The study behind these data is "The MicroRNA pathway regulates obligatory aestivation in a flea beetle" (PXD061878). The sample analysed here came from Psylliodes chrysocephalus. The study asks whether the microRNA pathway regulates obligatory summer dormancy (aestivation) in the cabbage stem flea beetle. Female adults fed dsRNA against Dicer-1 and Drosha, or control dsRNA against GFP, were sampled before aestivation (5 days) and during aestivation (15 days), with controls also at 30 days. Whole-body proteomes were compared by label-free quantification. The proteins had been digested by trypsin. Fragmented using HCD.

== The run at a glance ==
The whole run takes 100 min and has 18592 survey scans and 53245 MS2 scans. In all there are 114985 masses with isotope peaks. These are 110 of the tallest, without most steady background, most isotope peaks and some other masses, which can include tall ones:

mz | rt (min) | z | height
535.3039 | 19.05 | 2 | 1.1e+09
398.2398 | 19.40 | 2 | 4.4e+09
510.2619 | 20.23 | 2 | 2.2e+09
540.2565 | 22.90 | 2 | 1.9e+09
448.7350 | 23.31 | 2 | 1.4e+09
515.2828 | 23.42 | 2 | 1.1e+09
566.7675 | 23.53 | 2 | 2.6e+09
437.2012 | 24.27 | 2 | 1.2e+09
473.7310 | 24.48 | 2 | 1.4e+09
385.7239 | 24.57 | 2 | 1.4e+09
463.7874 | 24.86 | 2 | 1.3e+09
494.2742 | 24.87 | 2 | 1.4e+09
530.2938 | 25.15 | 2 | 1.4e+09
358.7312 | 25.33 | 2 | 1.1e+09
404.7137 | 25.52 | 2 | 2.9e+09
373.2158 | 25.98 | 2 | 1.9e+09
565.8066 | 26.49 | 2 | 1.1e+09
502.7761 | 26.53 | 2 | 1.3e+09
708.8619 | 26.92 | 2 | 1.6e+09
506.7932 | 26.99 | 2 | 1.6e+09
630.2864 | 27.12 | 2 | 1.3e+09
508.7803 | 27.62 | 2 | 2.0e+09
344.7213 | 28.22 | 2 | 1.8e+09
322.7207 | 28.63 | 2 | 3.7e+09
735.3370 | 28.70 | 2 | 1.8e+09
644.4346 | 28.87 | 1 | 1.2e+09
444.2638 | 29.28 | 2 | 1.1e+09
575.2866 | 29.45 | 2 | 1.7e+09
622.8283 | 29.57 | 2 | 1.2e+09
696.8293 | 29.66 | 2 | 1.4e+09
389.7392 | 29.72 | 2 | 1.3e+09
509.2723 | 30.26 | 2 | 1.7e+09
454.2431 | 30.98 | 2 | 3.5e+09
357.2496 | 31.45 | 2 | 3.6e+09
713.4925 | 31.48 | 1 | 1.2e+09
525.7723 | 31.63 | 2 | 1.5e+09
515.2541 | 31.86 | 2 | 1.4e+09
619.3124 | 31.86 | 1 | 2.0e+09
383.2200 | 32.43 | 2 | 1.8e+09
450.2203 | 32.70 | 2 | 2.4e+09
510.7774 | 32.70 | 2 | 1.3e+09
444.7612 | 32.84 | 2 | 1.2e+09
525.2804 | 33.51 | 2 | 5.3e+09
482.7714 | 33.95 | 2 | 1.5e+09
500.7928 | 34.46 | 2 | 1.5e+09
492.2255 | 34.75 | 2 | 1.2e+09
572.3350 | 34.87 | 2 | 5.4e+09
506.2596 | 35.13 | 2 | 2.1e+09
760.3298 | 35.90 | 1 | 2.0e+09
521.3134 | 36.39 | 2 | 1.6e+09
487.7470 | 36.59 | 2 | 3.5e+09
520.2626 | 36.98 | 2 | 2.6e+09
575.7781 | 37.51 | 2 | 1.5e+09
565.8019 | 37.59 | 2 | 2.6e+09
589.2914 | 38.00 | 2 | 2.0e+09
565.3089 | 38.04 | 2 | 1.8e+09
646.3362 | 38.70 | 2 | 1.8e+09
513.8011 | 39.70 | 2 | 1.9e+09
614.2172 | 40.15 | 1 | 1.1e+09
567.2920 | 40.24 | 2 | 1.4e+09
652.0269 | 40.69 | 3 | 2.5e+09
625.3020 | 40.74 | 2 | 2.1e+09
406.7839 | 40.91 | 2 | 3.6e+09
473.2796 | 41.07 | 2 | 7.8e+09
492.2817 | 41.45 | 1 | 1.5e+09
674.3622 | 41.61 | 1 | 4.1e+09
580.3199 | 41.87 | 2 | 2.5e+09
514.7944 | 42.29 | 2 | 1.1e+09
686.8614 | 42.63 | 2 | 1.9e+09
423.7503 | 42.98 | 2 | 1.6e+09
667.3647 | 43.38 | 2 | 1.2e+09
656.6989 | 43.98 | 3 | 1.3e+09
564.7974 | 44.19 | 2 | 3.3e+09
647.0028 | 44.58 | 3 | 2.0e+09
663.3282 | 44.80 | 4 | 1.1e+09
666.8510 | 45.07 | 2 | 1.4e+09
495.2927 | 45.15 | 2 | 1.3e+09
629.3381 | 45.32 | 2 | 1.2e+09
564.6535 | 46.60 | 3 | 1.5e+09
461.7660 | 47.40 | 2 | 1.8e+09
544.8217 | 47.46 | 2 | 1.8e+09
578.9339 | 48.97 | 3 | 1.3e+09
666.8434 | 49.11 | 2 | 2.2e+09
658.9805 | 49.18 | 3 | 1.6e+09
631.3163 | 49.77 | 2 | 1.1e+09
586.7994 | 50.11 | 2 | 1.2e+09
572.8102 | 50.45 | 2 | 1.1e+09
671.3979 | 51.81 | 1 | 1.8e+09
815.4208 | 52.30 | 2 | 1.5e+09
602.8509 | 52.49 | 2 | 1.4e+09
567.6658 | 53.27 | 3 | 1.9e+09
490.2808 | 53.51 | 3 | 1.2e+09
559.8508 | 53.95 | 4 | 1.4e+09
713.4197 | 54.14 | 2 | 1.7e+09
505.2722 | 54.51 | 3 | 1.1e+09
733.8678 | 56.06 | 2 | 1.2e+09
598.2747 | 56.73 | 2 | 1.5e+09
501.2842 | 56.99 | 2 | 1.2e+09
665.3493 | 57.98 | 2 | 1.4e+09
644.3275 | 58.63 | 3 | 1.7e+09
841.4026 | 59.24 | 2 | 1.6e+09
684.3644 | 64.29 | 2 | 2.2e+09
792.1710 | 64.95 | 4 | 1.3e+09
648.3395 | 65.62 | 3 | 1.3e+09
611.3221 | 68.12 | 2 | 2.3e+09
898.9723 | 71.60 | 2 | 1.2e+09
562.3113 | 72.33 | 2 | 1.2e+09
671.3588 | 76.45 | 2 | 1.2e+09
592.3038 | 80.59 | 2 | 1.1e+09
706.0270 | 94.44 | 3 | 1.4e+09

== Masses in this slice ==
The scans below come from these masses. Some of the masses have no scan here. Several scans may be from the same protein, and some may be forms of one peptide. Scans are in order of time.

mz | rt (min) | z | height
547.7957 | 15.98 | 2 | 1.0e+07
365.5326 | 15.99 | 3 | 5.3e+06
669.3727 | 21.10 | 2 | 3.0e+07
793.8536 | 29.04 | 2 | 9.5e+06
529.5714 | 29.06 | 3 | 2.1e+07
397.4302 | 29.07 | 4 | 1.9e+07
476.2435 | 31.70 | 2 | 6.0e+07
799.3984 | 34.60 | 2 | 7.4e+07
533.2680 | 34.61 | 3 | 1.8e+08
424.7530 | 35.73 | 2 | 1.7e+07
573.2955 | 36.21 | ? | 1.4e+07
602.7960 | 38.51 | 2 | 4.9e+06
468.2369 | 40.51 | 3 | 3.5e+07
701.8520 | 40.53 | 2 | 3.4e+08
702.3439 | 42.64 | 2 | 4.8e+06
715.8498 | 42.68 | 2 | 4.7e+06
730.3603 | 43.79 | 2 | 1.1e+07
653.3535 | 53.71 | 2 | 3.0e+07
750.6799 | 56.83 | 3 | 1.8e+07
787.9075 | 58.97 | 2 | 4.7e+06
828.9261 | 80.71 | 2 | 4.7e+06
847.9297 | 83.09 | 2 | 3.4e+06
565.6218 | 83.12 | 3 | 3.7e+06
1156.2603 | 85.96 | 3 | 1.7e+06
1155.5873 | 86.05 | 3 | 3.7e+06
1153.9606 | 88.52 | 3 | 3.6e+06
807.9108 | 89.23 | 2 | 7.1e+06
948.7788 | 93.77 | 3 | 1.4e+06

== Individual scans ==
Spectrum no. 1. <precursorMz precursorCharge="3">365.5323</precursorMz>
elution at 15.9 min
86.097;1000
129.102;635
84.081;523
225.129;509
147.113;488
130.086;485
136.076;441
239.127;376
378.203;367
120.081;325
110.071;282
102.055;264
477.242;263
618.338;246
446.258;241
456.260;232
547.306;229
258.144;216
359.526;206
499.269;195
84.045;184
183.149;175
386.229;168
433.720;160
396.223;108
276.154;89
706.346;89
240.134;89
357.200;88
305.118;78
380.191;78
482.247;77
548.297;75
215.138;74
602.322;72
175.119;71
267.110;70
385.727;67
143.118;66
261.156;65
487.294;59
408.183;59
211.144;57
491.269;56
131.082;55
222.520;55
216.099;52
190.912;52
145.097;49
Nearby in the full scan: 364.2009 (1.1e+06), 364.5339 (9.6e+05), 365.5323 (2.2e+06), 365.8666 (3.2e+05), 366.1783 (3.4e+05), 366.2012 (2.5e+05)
Fragment assignments: 147.113 [y(1) +K]; 276.154 [y(2) +E]; 446.258 [y(4) +GL]; 547.306 [y(5) +T]; 618.338 [y(6) +A]; 378.203 [y(7)(2+) +H]; 499.269 [y(9)(2+) +LE]; 211.144 [b(2) +PL]; 477.242 [b(4) +EH]; 239.127 [b(4)(2+)]; 706.346 [b(7) +ATG]; 129.102 [y(1)-H2O]; 130.086 [y(1)-NH3]; 258.144 [y(2)-H2O]; 433.720 [y(8)-H2O(2+)]; 183.149 [a(2)]; 359.526 [precursor-H2O(3+)]; 267.110 [int. EH]; 380.191 [int. LEH]; 84.045 [imm. E-H2O]; 84.081 [imm. K-NH3]; 86.097 [imm. L/I]; 102.055 [imm. E]; 110.071 [imm. H]
Peptide call: PLEHATGLEK
Assignment confidence: secure, 99%

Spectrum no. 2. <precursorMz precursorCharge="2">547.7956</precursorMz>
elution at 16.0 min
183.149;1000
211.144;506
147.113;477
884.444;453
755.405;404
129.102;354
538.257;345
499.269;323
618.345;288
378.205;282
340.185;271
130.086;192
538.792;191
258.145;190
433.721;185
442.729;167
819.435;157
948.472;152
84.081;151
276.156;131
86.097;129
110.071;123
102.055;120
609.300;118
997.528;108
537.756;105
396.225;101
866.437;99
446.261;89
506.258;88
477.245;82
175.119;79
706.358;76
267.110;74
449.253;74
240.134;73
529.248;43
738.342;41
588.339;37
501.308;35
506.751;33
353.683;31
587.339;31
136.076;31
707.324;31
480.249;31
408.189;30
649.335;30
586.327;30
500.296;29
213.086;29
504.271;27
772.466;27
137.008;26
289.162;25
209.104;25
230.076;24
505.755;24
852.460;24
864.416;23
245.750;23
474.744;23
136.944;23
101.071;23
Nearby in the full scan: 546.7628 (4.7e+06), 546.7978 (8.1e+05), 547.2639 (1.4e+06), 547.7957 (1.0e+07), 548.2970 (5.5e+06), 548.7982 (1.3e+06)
The same neutral mass as scan 1, at another charge and at about the same time. Recurring here: scan 1's b(4), b(7), y(1), y(2), y(4), y(6), y(7)(2+) and y(9)(2+).
Fragment assignments: 147.113 [y(1) +K]; 276.156 [y(2) +E]; 446.261 [y(4) +GL]; 618.345 [y(6) +AT]; 755.405 [y(7) +H]; 378.205 [y(7)(2+)]; 884.444 [y(8) +E]; 442.729 [y(8)(2+)]; 997.528 [y(9) +L]; 499.269 [y(9)(2+)]; 211.144 [b(2) +PL]; 340.185 [b(3) +E]; 477.245 [b(4) +H]; 649.335 [b(6) +AT]; 706.358 [b(7) +G]; 353.683 [b(7)(2+)]; 819.435 [b(8) +L]; 948.472 [b(9) +E]; 474.744 [b(9)(2+)]; 129.102 [y(1)-H2O]; 130.086 [y(1)-NH3]; 258.145 [y(2)-H2O]; 866.437 [y(8)-H2O]; 433.721 [y(8)-H2O(2+)]; 183.149 [a(2)]; 449.253 [a(4)]; 538.792 [precursor-H2O(2+)]; 209.104 [int. HA]; 267.110 [int. EH]; 84.081 [imm. K-NH3]; 86.097 [imm. L/I]; 102.055 [imm. E]; 110.071 [imm. H]
Peptide call: PLEHATGLEK
Assignment confidence: secure, 99%

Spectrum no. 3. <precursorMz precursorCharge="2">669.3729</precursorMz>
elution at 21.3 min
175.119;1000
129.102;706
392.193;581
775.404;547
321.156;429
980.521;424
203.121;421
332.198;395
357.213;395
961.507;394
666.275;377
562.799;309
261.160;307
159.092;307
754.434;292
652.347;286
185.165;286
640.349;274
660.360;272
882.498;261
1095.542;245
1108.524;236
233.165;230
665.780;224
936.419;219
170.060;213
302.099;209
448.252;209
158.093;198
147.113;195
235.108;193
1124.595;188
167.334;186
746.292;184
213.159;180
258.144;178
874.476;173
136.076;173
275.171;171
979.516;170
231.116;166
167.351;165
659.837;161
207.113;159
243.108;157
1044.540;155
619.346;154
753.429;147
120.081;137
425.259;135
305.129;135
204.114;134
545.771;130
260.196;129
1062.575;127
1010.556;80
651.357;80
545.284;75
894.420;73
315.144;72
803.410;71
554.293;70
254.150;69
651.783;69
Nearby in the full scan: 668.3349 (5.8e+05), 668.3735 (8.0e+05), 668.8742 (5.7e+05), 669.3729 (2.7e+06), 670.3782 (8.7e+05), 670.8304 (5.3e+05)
Fragment assignments: 175.119 [y(1) +R]; 425.259 [y(3) +HI]; 640.349 [y(5) +TN]; 753.429 [y(6) +L]; 1010.556 [y(8) +EQ]; 1124.595 [y(9) +N]; 562.799 [y(9)(2+)]; 619.346 [y(10)(2+) +L]; 213.159 [b(2) +VL]; 158.093 [y(1)-NH3]; 185.165 [a(2)]; 660.360 [precursor-NH3(2+)]; 754.434 [y(6)+i]
Peptide call: VLNEQLTNHIR isolated at M+1
Assignment confidence: secure, 99%

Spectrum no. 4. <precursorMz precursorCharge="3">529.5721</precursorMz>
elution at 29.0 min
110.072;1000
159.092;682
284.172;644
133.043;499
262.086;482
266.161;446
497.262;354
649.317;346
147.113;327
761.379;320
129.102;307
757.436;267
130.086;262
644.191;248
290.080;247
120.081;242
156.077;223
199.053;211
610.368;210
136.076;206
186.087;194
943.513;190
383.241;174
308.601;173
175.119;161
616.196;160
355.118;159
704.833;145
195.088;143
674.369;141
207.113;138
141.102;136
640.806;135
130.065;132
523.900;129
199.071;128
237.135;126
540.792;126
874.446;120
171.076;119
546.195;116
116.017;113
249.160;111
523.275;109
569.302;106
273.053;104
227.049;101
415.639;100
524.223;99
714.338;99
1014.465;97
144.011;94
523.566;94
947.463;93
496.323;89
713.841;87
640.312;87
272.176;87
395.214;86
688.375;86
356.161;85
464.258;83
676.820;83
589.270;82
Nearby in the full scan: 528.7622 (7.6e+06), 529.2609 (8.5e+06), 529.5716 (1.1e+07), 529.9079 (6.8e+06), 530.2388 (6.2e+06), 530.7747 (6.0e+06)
Fragment assignments: 147.113 [y(1) +K]; 284.172 [y(2) +H]; 383.241 [y(3) +V]; 496.323 [y(4) +L]; 610.368 [y(5) +N]; 757.436 [y(6) +F]; 943.513 [y(7) +W]; 540.792 [y(8)(2+) +H]; 569.302 [y(9)(2+) +G]; 649.317 [y(10)(2+) +C[+57.0215]]; 713.841 [y(11)(2+) +E]; 290.080 [b(2) +C[+57.0215]E]; 644.191 [b(5) +C[+57.0215]GH]; 415.639 [b(6)(2+) +W]; 546.195 [b(8)(2+) +FN]; 129.102 [y(1)-H2O]; 130.086 [y(1)-NH3]; 266.161 [y(2)-H2O]; 640.806 [y(10)-NH3(2+)]; 704.833 [y(11)-H2O(2+)]; 133.043 [a(1)]; 262.086 [a(2)]; 616.196 [a(5)]; 523.566 [precursor-H2O(3+)]; 523.900 [precursor-NH3(3+)]; 195.088 [int. GH]; 237.135 [int. VH]; 355.118 [int. C[+57.0215]GH]; 110.072 [imm. H]; 120.081 [imm. F]; 159.092 [imm. W]; 714.338 [y(11)(2+)+i]
Peptide call: C[+57.0215]EC[+57.0215]GHWFNLVHK
Assignment confidence: secure, 99%

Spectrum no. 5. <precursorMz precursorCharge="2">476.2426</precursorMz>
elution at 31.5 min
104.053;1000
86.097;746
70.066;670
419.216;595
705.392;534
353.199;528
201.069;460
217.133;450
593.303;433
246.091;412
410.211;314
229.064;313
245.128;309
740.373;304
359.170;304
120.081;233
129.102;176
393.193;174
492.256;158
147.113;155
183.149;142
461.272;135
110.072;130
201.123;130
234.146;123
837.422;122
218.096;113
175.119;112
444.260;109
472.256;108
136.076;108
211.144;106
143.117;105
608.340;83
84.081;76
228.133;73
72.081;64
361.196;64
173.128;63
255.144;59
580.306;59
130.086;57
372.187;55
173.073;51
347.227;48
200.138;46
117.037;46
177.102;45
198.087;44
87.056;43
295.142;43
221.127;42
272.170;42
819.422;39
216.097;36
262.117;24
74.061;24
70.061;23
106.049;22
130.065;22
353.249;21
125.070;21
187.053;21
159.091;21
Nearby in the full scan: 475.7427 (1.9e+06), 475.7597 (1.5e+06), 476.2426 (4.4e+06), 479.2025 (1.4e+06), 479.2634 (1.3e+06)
Fragment assignments: none
Peptide call: no reliable match

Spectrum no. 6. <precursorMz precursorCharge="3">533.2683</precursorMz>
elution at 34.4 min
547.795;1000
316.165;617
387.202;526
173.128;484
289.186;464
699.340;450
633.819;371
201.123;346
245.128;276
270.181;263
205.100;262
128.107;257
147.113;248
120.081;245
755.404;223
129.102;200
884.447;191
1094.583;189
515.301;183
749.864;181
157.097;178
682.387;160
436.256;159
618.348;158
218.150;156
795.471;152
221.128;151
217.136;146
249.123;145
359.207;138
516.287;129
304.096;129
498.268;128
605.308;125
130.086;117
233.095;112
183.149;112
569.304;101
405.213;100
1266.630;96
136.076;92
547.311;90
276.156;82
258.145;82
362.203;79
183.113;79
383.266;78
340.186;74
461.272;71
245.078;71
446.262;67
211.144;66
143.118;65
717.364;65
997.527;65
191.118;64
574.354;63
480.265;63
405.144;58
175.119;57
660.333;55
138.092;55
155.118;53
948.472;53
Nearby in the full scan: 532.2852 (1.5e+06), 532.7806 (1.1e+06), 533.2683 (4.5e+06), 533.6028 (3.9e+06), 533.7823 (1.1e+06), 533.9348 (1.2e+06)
Relative to scan 2, this peptide measures about 503.21 Da heavier. Shared peaks include scan 2's y(1), y(2), y(4), y(6), y(7), y(8) and y(9).
Fragment assignments: 147.113 [y(1) +K]; 276.156 [y(2) +E]; 446.262 [y(4) +GL]; 547.311 [y(5) +T]; 618.348 [y(6) +A]; 755.404 [y(7) +H]; 884.447 [y(8) +E]; 997.527 [y(9) +L]; 1094.583 [y(10) +P]; 547.795 [y(10)(2+)]; 605.308 [y(11)(2+) +D]; 1266.630 [y(12) +G]; 633.819 [y(12)(2+)]; 699.340 [y(13)(2+) +M]; 749.864 [y(14)(2+) +T]; 201.123 [b(2) +VT]; 129.102 [y(1)-H2O]; 130.086 [y(1)-NH3]; 258.145 [y(2)-H2O]; 183.113 [b(2)-H2O]; 173.128 [a(2)]; 183.149 [int. PL-CO]; 205.100 [int. TM-CO]; 211.144 [int. PL]; 233.095 [int. TM]; 304.096 [int. MGD]; 340.186 [int. PLE]; 405.144 [int. TMGD]
Peptide call: VTMGDPLEHATGLEK
Assignment confidence: secure, 99%

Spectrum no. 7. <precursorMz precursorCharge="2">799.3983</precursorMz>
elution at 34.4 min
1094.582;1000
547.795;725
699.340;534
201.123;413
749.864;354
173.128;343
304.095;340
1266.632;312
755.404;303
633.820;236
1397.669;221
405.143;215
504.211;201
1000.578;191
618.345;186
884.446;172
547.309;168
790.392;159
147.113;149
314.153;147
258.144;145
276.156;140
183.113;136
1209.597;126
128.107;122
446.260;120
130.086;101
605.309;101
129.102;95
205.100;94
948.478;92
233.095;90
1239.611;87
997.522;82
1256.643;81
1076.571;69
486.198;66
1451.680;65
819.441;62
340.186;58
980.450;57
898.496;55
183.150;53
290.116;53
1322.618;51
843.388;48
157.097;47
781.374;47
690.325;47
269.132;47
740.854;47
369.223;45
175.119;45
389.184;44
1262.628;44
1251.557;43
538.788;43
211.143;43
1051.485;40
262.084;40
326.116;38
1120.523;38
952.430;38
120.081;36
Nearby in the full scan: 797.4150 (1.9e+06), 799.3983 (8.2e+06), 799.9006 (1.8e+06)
The same neutral mass as scan 6, in a different charge state and at about the same time. Recurring here: scan 6's y(9), y(10), y(10)(2+), y(11)(2+), y(12), y(12)(2+), y(13)(2+) and y(14)(2+).
Fragment assignments: 147.113 [y(1) +K]; 276.156 [y(2) +E]; 446.260 [y(4) +GL]; 547.309 [y(5) +T]; 618.345 [y(6) +A]; 755.404 [y(7) +H]; 884.446 [y(8) +E]; 997.522 [y(9) +L]; 1094.582 [y(10) +P]; 547.795 [y(10)(2+)]; 605.309 [y(11)(2+) +D]; 1266.632 [y(12) +G]; 633.820 [y(12)(2+)]; 1397.669 [y(13) +M]; 699.340 [y(13)(2+)]; 749.864 [y(14)(2+) +T]; 201.123 [b(2) +VT]; 389.184 [b(4) +MG]; 504.211 [b(5) +D]; 843.388 [b(8) +PLE]; 980.450 [b(9) +H]; 1051.485 [b(10) +A]; 1451.680 [b(14)]; 129.102 [y(1)-H2O]; 130.086 [y(1)-NH3]; 258.144 [y(2)-H2O]; 1076.571 [y(10)-H2O]; 538.788 [y(10)-H2O(2+)]; 740.854 [y(14)-H2O(2+)]; 183.113 [b(2)-H2O]; 314.153 [b(3)-H2O]; 486.198 [b(5)-H2O]; 173.128 [a(2)]; 790.392 [precursor-H2O(2+)]; 183.150 [int. PL-CO]; 205.100 [int. TM-CO]; 211.143 [int. PL]; 233.095 [int. TM]; 290.116 [int. TMG]; 304.095 [int. MGD]; 340.186 [int. PLE]; 405.143 [int. TMGD]
Peptide call: VTMGDPLEHATGLEK
Assignment confidence: secure, 99%

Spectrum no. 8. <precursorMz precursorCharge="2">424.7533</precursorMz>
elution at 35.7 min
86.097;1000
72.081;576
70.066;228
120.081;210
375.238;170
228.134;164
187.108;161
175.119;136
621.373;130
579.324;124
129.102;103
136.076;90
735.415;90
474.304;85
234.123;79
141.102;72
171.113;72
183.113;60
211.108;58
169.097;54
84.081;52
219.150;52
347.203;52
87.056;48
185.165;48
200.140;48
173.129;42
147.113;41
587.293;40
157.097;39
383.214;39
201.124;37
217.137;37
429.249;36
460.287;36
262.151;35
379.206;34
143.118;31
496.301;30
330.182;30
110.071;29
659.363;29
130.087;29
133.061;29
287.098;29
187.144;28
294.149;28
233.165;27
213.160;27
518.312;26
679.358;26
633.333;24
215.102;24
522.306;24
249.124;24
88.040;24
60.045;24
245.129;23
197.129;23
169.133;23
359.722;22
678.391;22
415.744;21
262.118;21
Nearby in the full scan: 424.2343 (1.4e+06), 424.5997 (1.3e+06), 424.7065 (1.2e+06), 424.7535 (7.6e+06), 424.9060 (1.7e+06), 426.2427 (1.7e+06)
Fragment assignments: 175.119 [y(1) +R]; 262.151 [y(2) +S]; 375.238 [y(3) +L]; 474.304 [y(4) +V]; 621.373 [y(5) +F]; 735.415 [y(6) +N]; 228.134 [b(2) +IN]; 211.108 [b(2)-NH3]; 200.140 [a(2)]; 415.744 [precursor-H2O(2+)]; 173.129 [int. LS-CO]; 183.113 [int. LS-H2O]; 185.165 [int. VL-CO]; 201.124 [int. LS]; 213.160 [int. VL]; 234.123 [int. NF-CO]; 262.118 [int. NF]; 60.045 [imm. S]; 72.081 [imm. V]; 86.097 [imm. L/I]; 87.056 [imm. N]; 120.081 [imm. F]
Peptide call: INFVLSR
Assignment confidence: probable, 90%

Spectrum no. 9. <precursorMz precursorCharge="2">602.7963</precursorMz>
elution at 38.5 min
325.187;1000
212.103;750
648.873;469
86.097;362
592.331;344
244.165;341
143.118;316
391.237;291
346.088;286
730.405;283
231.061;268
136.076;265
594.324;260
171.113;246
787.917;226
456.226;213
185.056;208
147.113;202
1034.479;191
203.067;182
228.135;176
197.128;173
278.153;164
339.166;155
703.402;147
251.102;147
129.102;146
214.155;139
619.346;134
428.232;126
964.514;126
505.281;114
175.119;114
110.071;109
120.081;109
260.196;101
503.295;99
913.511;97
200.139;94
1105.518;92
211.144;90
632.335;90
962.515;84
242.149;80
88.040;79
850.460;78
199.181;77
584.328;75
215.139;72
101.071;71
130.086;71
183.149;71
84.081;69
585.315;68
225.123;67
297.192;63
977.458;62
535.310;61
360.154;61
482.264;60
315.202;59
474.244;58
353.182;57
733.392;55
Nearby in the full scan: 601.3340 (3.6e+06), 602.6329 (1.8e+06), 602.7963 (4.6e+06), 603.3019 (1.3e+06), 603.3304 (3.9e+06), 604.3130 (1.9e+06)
Fragment assignments: 147.113 [y(1) +K]; 260.196 [y(2) +I]; 619.346 [y(5) +PFD]; 733.392 [y(6) +N]; 977.458 [y(8) +N[+0.9840]E]; 1034.479 [y(9) +G]; 1105.518 [y(10) +A]; 171.113 [b(2) +VA]; 228.135 [b(3) +G]; 129.102 [y(1)-H2O]; 130.086 [y(1)-NH3]; 143.118 [a(2)]; 200.139 [a(3)]; 360.154 [int. PFD]; 84.081 [imm. K-NH3]; 86.097 [imm. L/I]; 88.040 [imm. D]; 120.081 [imm. F]
Peptide call: VAGN[+0.9840]ENPFDIK
Assignment confidence: probable, 90%
Could also be: VAGNEN[+0.9840]PFDIK [outside chance, 5%]

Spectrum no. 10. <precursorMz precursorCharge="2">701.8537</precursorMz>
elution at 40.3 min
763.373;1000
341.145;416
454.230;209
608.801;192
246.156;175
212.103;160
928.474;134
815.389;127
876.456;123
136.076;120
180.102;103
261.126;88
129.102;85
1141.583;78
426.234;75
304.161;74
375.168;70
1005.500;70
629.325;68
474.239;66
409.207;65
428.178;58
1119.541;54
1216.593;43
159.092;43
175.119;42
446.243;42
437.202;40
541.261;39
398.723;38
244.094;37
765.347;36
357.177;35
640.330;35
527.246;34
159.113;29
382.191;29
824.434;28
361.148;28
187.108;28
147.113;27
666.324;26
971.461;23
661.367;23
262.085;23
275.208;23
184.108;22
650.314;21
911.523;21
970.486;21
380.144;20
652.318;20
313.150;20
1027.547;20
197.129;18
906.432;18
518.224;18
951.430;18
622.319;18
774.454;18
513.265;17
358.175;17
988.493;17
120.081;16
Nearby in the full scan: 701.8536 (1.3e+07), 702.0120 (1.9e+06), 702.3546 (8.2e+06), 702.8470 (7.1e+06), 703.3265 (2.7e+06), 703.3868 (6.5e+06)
Fragment assignments: 175.119 [y(1) +R]; 246.156 [y(2) +A]; 666.324 [y(6)]; 763.373 [y(7) +P]; 382.191 [y(7)(2+)]; 876.456 [y(8) +I]; 1005.500 [y(9) +E]; 1119.541 [y(10) +N]; 1216.593 [y(11) +P]; 608.801 [y(11)(2+)]; 652.318 [y(12)(2+) +S]; 187.108 [b(2) +VS]; 527.246 [b(5) +PNE]; 640.330 [b(6) +I]; 622.319 [b(6)-H2O]; 159.113 [a(2)]; 184.108 [int. PN-CO]; 212.103 [int. PN]; 244.094 [int. NE]; 341.145 [int. PNE]; 357.177 [int. NEI]; 428.178 [int. SPNE]; 454.230 [int. PNEI]; 518.224 [int. PSAFD]; 120.081 [imm. F]
Peptide call: VSPNEIPSAFDAR
Assignment confidence: secure, 99%

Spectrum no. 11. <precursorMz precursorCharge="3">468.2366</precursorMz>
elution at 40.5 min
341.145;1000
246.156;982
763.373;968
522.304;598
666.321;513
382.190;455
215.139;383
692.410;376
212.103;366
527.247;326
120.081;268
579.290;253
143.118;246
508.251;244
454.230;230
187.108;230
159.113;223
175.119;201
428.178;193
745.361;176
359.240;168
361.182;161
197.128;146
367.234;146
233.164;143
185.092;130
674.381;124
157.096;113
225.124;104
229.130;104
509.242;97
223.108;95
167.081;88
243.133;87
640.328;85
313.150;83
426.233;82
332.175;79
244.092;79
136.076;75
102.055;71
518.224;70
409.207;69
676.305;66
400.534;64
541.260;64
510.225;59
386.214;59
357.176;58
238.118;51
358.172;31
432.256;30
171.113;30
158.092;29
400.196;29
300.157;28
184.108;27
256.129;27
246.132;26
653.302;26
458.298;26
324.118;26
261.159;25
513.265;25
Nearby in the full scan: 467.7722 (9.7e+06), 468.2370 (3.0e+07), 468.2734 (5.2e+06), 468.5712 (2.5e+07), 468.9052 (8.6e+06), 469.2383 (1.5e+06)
The same neutral mass as scan 10, in a different charge state and at about the same time. Shared peaks include scan 10's b(2), b(5), b(6), y(1), y(2), y(6), y(7) and y(7)(2+).
Fragment assignments: 175.119 [y(1) +R]; 246.156 [y(2) +A]; 361.182 [y(3) +D]; 508.251 [y(4) +F]; 579.290 [y(5) +A]; 666.321 [y(6) +S]; 763.373 [y(7) +P]; 382.190 [y(7)(2+)]; 187.108 [b(2) +VS]; 527.247 [b(5) +PNE]; 640.328 [b(6) +I]; 158.092 [y(1)-NH3]; 229.130 [y(2)-NH3]; 745.361 [y(7)-H2O]; 510.225 [b(5)-NH3]; 159.113 [a(2)]; 157.096 [int. SP-CO]; 167.081 [int. SP-H2O]; 184.108 [int. PN-CO]; 185.092 [int. SP]; 212.103 [int. PN]; 215.139 [int. EI-CO]; 225.124 [int. EI-H2O]; 238.118 [int. PSA-H2O]; 243.133 [int. EI]; 244.092 [int. NE]; 256.129 [int. PSA]; 341.145 [int. PNE]; 357.176 [int. NEI]; 428.178 [int. SPNE]; 454.230 [int. PNEI]; 518.224 [int. PSAFD]; 102.055 [imm. E]; 120.081 [imm. F]
Peptide call: VSPNEIPSAFDAR
Assignment confidence: secure, 99%

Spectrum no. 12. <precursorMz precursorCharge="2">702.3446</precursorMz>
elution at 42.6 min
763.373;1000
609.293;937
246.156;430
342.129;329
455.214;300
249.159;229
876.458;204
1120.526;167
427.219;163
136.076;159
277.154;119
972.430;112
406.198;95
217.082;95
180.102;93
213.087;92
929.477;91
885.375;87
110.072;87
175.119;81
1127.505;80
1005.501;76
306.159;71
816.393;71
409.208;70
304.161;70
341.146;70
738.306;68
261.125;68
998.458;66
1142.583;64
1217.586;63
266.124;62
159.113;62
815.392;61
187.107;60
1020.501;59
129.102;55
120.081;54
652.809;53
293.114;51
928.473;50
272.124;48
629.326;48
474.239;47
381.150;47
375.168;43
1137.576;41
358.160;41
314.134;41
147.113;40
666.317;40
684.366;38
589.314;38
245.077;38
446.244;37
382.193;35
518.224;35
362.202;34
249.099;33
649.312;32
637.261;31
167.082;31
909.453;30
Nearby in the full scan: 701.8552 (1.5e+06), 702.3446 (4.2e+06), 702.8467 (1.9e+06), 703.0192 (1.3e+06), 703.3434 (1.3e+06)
Relative to scan 10, the neutral mass is about 0.98 Da heavier. Shared peaks include that scan's b(2), y(1), y(2), y(6), y(7), y(7)(2+), y(8) and y(9). Moved by the same mass, divided by the ion's charge: scan 10's y(10) to 1120.526, y(11) to 1217.586, y(11)(2+) to 609.293, y(12)(2+) to 652.809.
Fragment assignments: 175.119 [y(1) +R]; 246.156 [y(2) +A]; 666.317 [y(6)]; 763.373 [y(7) +P]; 382.193 [y(7)(2+)]; 876.458 [y(8) +I]; 1005.501 [y(9) +E]; 1120.526 [y(10) +N[+0.9840]]; 1217.586 [y(11) +P]; 609.293 [y(11)(2+)]; 652.809 [y(12)(2+) +S]; 187.107 [b(2) +VS]; 159.113 [a(2)]; 213.087 [int. PN[+0.9840]]; 217.082 [int. N[+0.9840]E-CO]; 245.077 [int. N[+0.9840]E]; 342.129 [int. PN[+0.9840]E]; 358.160 [int. N[+0.9840]EI]; 427.219 [int. EIPS]; 455.214 [int. PN[+0.9840]EI]; 518.224 [int. PSAFD]; 120.081 [imm. F]
Peptide call: VSPN[+0.9840]EIPSAFDAR
Assignment confidence: secure, 99%

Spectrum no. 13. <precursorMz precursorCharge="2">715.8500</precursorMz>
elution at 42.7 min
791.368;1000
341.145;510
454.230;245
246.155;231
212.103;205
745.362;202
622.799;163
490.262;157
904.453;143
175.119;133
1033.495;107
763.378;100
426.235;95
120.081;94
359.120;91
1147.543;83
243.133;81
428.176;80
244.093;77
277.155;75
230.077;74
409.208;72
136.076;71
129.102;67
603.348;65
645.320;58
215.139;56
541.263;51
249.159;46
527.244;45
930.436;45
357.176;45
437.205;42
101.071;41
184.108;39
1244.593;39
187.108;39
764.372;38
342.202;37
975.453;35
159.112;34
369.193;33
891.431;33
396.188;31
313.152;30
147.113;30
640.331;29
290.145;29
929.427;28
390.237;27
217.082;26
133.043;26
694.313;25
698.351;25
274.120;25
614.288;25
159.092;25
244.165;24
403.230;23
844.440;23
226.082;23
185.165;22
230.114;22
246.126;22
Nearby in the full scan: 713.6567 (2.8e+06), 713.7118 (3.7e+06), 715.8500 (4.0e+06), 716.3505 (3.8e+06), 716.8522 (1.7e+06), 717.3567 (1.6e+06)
Against scan 10, this peptide measures about 27.99 Da heavier. The peaks in common include scan 10's b(2), b(5), b(6), y(1) and y(2). Shifted by that mass, divided by the ion's charge: scan 10's y(6) to 694.313, y(7) to 791.368, y(7)(2+) to 396.188, y(8) to 904.453, y(9) to 1033.495.
Fragment assignments: 175.119 [y(1) +R]; 246.155 [y(2) +A]; 694.313 [y(6)]; 791.368 [y(7) +P]; 396.188 [y(7)(2+)]; 904.453 [y(8) +I]; 1033.495 [y(9) +E]; 1147.543 [y(10) +N]; 1244.593 [y(11) +P]; 622.799 [y(11)(2+)]; 187.108 [b(2) +VS]; 527.244 [b(5) +PNE]; 640.331 [b(6) +I]; 614.288 [y(11)-NH3(2+)]; 159.112 [a(2)]; 184.108 [int. PN-CO]; 212.103 [int. PN]; 215.139 [int. EI-CO]; 226.082 [int. NE-H2O]; 243.133 [int. EI]; 244.093 [int. NE]; 341.145 [int. PNE]; 357.176 [int. NEI]; 428.176 [int. SPNE]; 454.230 [int. PNEI]; 120.081 [imm. F]
Peptide call: VSPNEIPS[+27.9949]AFDAR
Assignment confidence: probable, 85%

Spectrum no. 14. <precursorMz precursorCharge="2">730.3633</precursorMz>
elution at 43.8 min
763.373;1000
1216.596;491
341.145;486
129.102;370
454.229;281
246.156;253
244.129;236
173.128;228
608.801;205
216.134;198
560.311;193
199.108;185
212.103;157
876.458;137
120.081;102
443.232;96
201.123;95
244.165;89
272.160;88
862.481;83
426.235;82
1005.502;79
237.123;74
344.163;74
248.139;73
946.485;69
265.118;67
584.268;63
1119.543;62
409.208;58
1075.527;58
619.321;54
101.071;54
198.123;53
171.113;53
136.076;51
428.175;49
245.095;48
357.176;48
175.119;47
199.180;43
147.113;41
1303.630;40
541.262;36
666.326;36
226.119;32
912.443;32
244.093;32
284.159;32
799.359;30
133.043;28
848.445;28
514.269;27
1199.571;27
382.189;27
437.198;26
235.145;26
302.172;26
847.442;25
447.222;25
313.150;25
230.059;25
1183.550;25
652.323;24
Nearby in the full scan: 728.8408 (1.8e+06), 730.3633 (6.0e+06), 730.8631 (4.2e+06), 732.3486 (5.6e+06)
Against scan 10, the neutral mass is about 57.02 Da heavier. Recurring here: scan 10's y(7), y(7)(2+), y(8), y(9), y(10), y(11), y(11)(2+) and y(12)(2+). Shifted by that mass: scan 10's b(2) to 244.129, b(5) to 584.268.
Fragment assignments: 175.119 [y(1) +R]; 246.156 [y(2) +A]; 666.326 [y(6)]; 763.373 [y(7) +P]; 382.189 [y(7)(2+)]; 876.458 [y(8) +I]; 1005.502 [y(9) +E]; 1119.543 [y(10) +N]; 1216.596 [y(11) +P]; 608.801 [y(11)(2+)]; 1303.630 [y(12) +S]; 652.323 [y(12)(2+)]; 244.129 [b(2) +[+57.0215]-VS]; 584.268 [b(5) +PNE]; 1199.571 [y(11)-NH3]; 226.119 [b(2)-H2O]; 129.102 [a(1)]; 216.134 [a(2)]; 212.103 [int. PN]; 244.093 [int. NE]; 341.145 [int. PNE]; 357.176 [int. NEI]; 428.175 [int. SPNE]; 454.229 [int. PNEI]; 120.081 [imm. F]
Peptide call: [+57.0215]-VSPNEIPSAFDAR
Assignment confidence: probable, 85%

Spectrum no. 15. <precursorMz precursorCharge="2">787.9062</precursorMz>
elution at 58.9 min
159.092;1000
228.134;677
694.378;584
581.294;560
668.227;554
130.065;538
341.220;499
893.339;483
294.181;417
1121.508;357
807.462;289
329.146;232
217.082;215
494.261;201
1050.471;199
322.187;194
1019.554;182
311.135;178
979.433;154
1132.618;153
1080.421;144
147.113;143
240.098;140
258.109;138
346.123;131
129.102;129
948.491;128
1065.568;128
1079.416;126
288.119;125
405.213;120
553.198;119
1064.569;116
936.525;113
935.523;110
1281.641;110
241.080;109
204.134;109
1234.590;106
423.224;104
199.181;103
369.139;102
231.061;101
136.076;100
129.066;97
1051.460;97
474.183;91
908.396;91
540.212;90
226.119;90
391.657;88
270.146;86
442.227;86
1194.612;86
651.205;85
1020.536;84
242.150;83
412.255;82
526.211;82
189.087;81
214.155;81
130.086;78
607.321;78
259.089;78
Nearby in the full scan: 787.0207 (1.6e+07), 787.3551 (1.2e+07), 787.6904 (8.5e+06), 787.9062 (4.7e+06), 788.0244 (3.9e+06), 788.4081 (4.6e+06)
Fragment assignments: 147.113 [y(1) +K]; 204.134 [y(2) +G]; 908.396 [y(8)]; 979.433 [y(9) +A]; 1050.471 [y(10) +A]; 1121.508 [y(11) +A]; 1234.590 [y(12) +I]; 228.134 [b(2) +LN]; 341.220 [b(3) +L]; 129.102 [y(1)-H2O]; 130.086 [y(1)-NH3]
Peptide call: LNLIAAAC[+57.0215]ENMGIGK
Assignment confidence: secure, 99%

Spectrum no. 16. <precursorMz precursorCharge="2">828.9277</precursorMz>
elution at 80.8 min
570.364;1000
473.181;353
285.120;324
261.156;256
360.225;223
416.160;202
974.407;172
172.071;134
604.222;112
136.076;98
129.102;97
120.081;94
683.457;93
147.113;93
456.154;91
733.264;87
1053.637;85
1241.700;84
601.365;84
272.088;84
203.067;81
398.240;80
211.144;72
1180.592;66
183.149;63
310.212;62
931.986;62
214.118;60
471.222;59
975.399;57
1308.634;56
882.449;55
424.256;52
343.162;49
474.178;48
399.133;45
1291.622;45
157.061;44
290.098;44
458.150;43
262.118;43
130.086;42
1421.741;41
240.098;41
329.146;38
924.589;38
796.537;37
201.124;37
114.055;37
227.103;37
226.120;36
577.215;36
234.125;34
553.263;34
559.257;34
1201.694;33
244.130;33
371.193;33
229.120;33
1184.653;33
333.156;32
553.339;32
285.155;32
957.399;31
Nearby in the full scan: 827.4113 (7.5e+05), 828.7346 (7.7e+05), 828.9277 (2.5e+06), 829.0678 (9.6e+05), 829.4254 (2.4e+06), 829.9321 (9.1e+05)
Fragment assignments: 147.113 [y(1) +K]; 261.156 [y(2) +N]; 360.225 [y(3) +V]; 570.364 [y(5) +PI]; 796.537 [y(7) +LI]; 924.589 [y(8) +Q]; 1053.637 [y(9) +E]; 1241.700 [y(11) +GM]; 114.055 [b(1) +[+42.0106]-A]; 285.120 [b(3) +GN]; 416.160 [b(4) +M]; 473.181 [b(5) +G]; 604.222 [b(6) +M]; 733.264 [b(7) +E]; 974.407 [b(9) +QL]; 129.102 [y(1)-H2O]; 130.086 [y(1)-NH3]; 244.130 [y(2)-NH3]; 553.339 [y(5)-NH3]; 399.133 [b(4)-NH3]; 456.154 [b(5)-NH3]; 172.071 [int. GN]; 183.149 [int. IP-CO]; 211.144 [int. IP]; 214.118 [int. VN]; 310.212 [int. PIV]; 371.193 [int. EQL]; 424.256 [int. PIVN]
Peptide call: [+42.0106]-AGNMGMEQLIPIVNK
Assignment confidence: secure, 99%

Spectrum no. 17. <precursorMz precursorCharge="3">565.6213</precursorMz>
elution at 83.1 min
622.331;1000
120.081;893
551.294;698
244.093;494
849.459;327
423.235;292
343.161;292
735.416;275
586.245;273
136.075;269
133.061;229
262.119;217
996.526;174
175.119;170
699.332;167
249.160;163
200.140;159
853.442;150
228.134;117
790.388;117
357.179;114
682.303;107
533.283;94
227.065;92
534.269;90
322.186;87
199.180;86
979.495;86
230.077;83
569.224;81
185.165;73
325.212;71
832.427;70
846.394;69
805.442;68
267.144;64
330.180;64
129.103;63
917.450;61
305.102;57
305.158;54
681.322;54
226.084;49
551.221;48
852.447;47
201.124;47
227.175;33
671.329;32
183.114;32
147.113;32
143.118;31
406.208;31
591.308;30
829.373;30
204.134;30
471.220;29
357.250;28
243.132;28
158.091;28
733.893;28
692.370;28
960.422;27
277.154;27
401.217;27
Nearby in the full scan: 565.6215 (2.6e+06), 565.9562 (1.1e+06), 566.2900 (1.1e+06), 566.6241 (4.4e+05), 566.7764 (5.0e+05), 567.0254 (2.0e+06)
Fragment assignments: 175.119 [y(1) +R]; 322.186 [y(2) +F]; 423.235 [y(3) +T]; 551.294 [y(4) +Q]; 622.331 [y(5) +A]; 735.416 [y(6) +L]; 849.459 [y(7) +N]; 996.526 [y(8) +F]; 244.093 [b(2) +DQ]; 357.179 [b(3) +L]; 471.220 [b(4) +N]; 586.245 [b(5) +D]; 699.332 [b(6) +I]; 846.394 [b(7) +F]; 158.091 [y(1)-NH3]; 305.158 [y(2)-NH3]; 406.208 [y(3)-NH3]; 533.283 [y(4)-H2O]; 534.269 [y(4)-NH3]; 267.144 [y(4)-H2O(2+)]; 832.427 [y(7)-NH3]; 979.495 [y(8)-NH3]; 226.084 [b(2)-H2O]; 227.065 [b(2)-NH3]; 569.224 [b(5)-NH3]; 681.322 [b(6)-H2O]; 682.303 [b(6)-NH3]; 829.373 [b(7)-NH3]; 200.140 [int. LN-CO]; 228.134 [int. LN]; 230.077 [int. ND]; 262.119 [int. FN]; 343.161 [int. LND]; 120.081 [imm. F]
Peptide call: DQLNDIFNLAQTFR
Assignment confidence: secure, 99%

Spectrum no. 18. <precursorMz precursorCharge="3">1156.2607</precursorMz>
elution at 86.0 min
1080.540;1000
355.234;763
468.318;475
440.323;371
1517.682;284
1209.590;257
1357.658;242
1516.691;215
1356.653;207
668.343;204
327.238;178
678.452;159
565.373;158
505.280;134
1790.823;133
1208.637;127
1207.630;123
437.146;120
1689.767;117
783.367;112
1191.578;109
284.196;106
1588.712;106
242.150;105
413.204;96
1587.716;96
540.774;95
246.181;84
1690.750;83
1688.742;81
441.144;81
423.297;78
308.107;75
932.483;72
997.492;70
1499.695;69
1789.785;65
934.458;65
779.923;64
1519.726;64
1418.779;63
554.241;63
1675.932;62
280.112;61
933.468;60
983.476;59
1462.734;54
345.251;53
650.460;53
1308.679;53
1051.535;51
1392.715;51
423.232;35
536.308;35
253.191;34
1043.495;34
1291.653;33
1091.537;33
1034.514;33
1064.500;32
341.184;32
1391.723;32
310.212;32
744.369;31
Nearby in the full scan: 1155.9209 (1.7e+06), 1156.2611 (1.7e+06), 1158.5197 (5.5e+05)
Fragment assignments: 246.181 [y(2) +VK]; 345.251 [y(3) +V]; 505.280 [y(4) +C[+57.0215]]; 668.343 [y(5) +Y]; 783.367 [y(6) +D]; 983.476 [y(8) +SL]; 1080.540 [y(9) +P]; 540.774 [y(9)(2+)]; 1209.590 [y(10) +E]; 1356.653 [y(11) +F]; 1516.691 [y(12) +C[+57.0215]]; 1587.716 [y(13) +A]; 1688.742 [y(14) +T]; 355.234 [b(4)]; 468.318 [b(5) +I]; 565.373 [b(6) +P]; 678.452 [b(7) +L]; 327.238 [y(3)-H2O]; 1191.578 [y(10)-H2O]; 1064.500 [y(19)-H2O(2+)]; 440.323 [a(5)]; 650.460 [a(7)]; 242.150 [int. ALG]; 280.112 [int. C[+57.0215]F-CO]; 284.196 [int. LGI]; 308.107 [int. C[+57.0215]F]; 413.204 [int. PSLD]; 437.146 [int. C[+57.0215]FE]; 536.308 [int. PLPDI]; 1357.658 [y(11)+i]; 1517.682 [y(12)+i]; 1588.712 [y(13)+i]
Peptide call: LALGIPLPDINNSVTGVTTAC[+57.0215]FEPSLDYC[+57.0215]VVK isolated at M+3
Assignment confidence: uncertain, 55%
Could also be: LALGIPLPDIN[+0.9840]NSVTGVTTAC[+57.0215]FEPSLDYC[+57.0215]VVK isolated at M+2 [outside chance, 20%]; LALGIPLPDINN[+0.9840]SVTGVTTAC[+57.0215]FEPSLDYC[+57.0215]VVK isolated at M+2 [outside chance, 20%]

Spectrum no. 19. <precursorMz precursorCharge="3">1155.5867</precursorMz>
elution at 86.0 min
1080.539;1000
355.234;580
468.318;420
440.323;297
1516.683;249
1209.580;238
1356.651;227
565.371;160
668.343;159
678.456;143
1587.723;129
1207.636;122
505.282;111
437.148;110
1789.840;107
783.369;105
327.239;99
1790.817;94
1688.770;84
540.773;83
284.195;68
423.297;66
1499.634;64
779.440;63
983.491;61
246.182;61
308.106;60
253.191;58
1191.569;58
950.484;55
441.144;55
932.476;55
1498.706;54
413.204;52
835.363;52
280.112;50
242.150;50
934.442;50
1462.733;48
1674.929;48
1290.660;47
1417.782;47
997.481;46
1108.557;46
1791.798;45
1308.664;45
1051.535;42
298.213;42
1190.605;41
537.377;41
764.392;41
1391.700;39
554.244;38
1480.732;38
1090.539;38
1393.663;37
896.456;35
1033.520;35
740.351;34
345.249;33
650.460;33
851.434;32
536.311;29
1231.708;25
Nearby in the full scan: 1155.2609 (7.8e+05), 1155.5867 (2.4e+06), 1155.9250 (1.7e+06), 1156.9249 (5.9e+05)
Fragment assignments: 246.182 [y(2) +VK]; 345.249 [y(3) +V]; 505.282 [y(4) +C[+57.0215]]; 668.343 [y(5) +Y]; 783.369 [y(6) +D]; 896.456 [y(7) +L]; 983.491 [y(8) +S]; 1080.539 [y(9) +P]; 540.773 [y(9)(2+)]; 1209.580 [y(10) +E]; 1356.651 [y(11) +F]; 1516.683 [y(12) +C[+57.0215]]; 1587.723 [y(13) +A]; 1688.770 [y(14) +T]; 1393.663 [y(25)(2+)]; 1498.706 [y(27)(2+) +PL]; 298.213 [b(3) +LAL]; 355.234 [b(4) +G]; 468.318 [b(5) +I]; 565.371 [b(6) +P]; 678.456 [b(7) +L]; 1231.708 [b(12)]; 1674.929 [b(17)]; 327.239 [y(3)-H2O]; 1191.569 [y(10)-H2O]; 440.323 [a(5)]; 537.377 [a(6)]; 650.460 [a(7)]; 242.150 [int. ALG]; 280.112 [int. C[+57.0215]F-CO]; 284.195 [int. LGI]; 308.106 [int. C[+57.0215]F]; 413.204 [int. PSLD]; 437.148 [int. C[+57.0215]FE]; 536.311 [int. PLPDI]
Peptide call: LALGIPLPDINNSVTGVTTAC[+57.0215]FEPSLDYC[+57.0215]VVK isolated at M+1
Assignment confidence: secure, 98%

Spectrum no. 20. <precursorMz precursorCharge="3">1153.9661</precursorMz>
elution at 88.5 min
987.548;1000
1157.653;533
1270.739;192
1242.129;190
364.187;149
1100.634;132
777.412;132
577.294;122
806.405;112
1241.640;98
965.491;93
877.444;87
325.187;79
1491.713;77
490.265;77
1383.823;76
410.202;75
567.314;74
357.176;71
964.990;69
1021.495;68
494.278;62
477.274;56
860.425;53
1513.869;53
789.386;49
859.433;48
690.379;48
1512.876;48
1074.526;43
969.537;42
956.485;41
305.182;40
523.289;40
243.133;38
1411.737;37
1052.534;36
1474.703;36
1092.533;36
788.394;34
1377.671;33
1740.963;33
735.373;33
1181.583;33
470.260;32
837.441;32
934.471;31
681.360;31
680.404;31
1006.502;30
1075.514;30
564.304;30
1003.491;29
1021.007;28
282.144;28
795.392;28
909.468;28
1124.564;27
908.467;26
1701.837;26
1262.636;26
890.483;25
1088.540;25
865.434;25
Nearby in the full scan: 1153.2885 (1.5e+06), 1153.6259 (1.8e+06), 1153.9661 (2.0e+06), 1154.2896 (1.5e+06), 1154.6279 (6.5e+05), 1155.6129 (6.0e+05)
Fragment assignments: none
Peptide call: unidentified

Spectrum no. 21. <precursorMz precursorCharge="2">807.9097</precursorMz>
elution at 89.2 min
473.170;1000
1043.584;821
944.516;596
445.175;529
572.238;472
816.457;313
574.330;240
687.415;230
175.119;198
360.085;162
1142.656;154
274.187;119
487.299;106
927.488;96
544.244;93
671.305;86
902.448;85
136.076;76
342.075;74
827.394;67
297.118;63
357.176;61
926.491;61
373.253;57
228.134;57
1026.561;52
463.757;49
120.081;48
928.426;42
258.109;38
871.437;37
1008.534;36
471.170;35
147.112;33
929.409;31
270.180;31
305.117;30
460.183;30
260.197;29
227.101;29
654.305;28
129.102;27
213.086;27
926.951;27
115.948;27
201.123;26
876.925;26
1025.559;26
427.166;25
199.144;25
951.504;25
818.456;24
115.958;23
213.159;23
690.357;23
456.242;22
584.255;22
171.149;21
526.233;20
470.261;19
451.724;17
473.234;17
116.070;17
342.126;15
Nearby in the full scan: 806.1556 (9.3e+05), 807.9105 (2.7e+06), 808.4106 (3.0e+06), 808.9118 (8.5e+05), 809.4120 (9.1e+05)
Fragment assignments: 175.119 [y(1) +R]; 274.187 [y(2) +V]; 373.253 [y(3) +V]; 487.299 [y(4) +N]; 574.330 [y(5) +S]; 687.415 [y(6) +L]; 816.457 [y(7) +E]; 944.516 [y(8) +Q]; 1043.584 [y(9) +V]; 1142.656 [y(10) +V]; 360.085 [b(3) +C[+39.9949]TD]; 473.170 [b(4) +L]; 572.238 [b(5) +V]; 671.305 [b(6) +V]; 927.488 [y(8)-NH3]; 463.757 [y(8)-H2O(2+)]; 1026.561 [y(9)-NH3]; 342.075 [b(3)-H2O]; 445.175 [a(4)]; 544.244 [a(5)]; 171.149 [int. VV-CO]; 199.144 [int. VV]; 201.123 [int. LS]; 213.159 [int. LV]; 228.134 [int. VQ]; 258.109 [int. QE]; 357.176 [int. VQE]; 456.242 [int. VVQE]; 470.261 [int. VQEL]
Peptide call: C[+39.9949]TDLVVQELSNVVR
Assignment confidence: favoured, 70%

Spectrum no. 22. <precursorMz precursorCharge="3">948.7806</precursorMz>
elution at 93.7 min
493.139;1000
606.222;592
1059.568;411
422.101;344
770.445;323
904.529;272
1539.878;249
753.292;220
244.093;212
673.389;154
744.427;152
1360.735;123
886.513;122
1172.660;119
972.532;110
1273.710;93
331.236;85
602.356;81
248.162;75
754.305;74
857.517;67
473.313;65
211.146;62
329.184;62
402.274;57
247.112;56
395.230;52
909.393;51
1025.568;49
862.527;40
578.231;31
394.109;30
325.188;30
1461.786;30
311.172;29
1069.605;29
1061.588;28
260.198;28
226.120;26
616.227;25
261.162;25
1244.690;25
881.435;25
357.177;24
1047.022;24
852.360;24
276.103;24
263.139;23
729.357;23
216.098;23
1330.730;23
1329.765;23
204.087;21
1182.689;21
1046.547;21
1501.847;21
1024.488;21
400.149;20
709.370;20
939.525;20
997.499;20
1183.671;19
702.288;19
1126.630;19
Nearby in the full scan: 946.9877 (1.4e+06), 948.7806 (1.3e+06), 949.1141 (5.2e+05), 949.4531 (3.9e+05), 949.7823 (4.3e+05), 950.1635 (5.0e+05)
Fragment assignments: 260.198 [y(2) +LK]; 331.236 [y(3) +A]; 402.274 [y(4) +A]; 473.313 [y(5) +A]; 602.356 [y(6) +E]; 673.389 [y(7) +A]; 744.427 [y(8) +A]; 857.517 [y(9) +L]; 972.532 [y(10) +D]; 1059.568 [y(11) +S]; 1172.660 [y(12) +I]; 1273.710 [y(13) +T]; 1360.735 [y(14) +S]; 1461.786 [y(15) +T]; 422.101 [b(3) +C[+39.9949]DY]; 493.139 [b(4) +A]; 606.222 [b(5) +L]; 753.292 [b(6) +F]; 852.360 [b(7) +V]; 909.393 [b(8) +G]; 394.109 [a(3)]; 578.231 [a(5)]; 216.098 [int. NT]; 261.162 [int. LF]
Peptide call: C[+39.9949]DYALFVGASSDNTSTISDLAAEAAALK
Assignment confidence: favoured, 70%

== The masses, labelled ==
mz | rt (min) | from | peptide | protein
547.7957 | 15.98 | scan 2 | PLEHATGLEK | Uncharacterized protein (A0A9P0CYT5)
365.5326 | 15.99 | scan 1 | PLEHATGLEK | Uncharacterized protein (A0A9P0CYT5)
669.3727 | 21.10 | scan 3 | VLNEQLTNHIR isolated at M+1 | Dynamin (A0A9P0D2L6) (or a close relative)
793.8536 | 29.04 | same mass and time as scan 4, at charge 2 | C[+57.0215]EC[+57.0215]GHWFNLVHK | Uncharacterized protein (A0A9P0CYT5)
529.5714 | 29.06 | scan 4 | C[+57.0215]EC[+57.0215]GHWFNLVHK | Uncharacterized protein (A0A9P0CYT5)
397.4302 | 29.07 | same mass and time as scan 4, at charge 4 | C[+57.0215]EC[+57.0215]GHWFNLVHK | Uncharacterized protein (A0A9P0CYT5)
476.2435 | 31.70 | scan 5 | unknown | -
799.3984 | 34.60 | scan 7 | VTMGDPLEHATGLEK | Uncharacterized protein (A0A9P0CYT5)
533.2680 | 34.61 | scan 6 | VTMGDPLEHATGLEK | Uncharacterized protein (A0A9P0CYT5)
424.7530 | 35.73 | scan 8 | INFVLSR | dihydrofolate reductase (A0A9P0CPS8)
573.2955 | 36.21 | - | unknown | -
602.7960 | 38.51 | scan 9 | VAGN[+0.9840]ENPFDIK (site uncertain) | Uncharacterized protein (A0A9P0CYT5)
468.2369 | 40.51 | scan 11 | VSPNEIPSAFDAR | Uncharacterized protein (A0A9P0CYT5)
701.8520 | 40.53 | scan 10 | VSPNEIPSAFDAR | Uncharacterized protein (A0A9P0CYT5)
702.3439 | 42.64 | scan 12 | VSPN[+0.9840]EIPSAFDAR | Uncharacterized protein (A0A9P0CYT5)
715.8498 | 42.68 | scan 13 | VSPNEIPS[+27.9949]AFDAR | Uncharacterized protein (A0A9P0CYT5)
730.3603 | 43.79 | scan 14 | [+57.0215]-VSPNEIPSAFDAR | Uncharacterized protein (A0A9P0CYT5)
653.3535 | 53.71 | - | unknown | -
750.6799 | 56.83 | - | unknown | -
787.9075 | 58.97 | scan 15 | LNLIAAAC[+57.0215]ENMGIGK | dihydrofolate reductase (A0A9P0CPS8)
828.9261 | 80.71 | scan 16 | [+42.0106]-AGNMGMEQLIPIVNK | Dynamin (A0A9P0D2L6)
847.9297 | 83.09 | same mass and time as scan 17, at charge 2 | DQLNDIFNLAQTFR | Multifunctional protein CAD (A0A9P0GNE8)
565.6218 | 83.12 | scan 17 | DQLNDIFNLAQTFR | Multifunctional protein CAD (A0A9P0GNE8)
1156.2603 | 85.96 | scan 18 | LALGIPLPDINNSVTGVTTAC[+57.0215]FEPSLDYC[+57.0215]VVK isolated at M+3 (uncertain) | Multifunctional protein CAD (A0A9P0GNE8)
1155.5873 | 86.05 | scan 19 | LALGIPLPDINNSVTGVTTAC[+57.0215]FEPSLDYC[+57.0215]VVK isolated at M+1 | Multifunctional protein CAD (A0A9P0GNE8)
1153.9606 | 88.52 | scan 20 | unknown | -
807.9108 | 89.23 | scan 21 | C[+39.9949]TDLVVQELSNVVR (uncertain) | Dynamin (A0A9P0D2L6), if the peptide is right
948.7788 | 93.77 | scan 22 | C[+39.9949]DYALFVGASSDNTSTISDLAAEAAALK (uncertain) | Multifunctional protein CAD (A0A9P0GNE8), if the peptide is right

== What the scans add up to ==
- Scans 1, 2, 4, 6, 7, 9, 10, 11, 12, 13 and 14: 5 peptides of Uncharacterized protein (PSYICH_LOCUS10974, A0A9P0CYT5). These scans cover residues 28-42, 49-59, 69-81 and 107-118 of its 121 residues.
- Scans 3 and 16: 2 peptides of Dynamin (PSYICH_LOCUS11145, A0A9P0D2L6). These scans cover residues 2-16 and 281-291 of its 899 residues. 1 of the peptides could also come from a close relative. Scan 21 may belong here too.
- Scans 8 and 15: 2 peptides of dihydrofolate reductase (PSYICH_LOCUS3106, A0A9P0CPS8). These scans cover residues 5-19 and 71-77 of its 188 residues.
- Scans 17, 18 and 19: 2 peptides of Multifunctional protein CAD (PSYICH_LOCUS15365, A0A9P0GNE8). These scans cover residues 712-743 and 1941-1954 of its 2232 residues. Scan 22 may belong here too.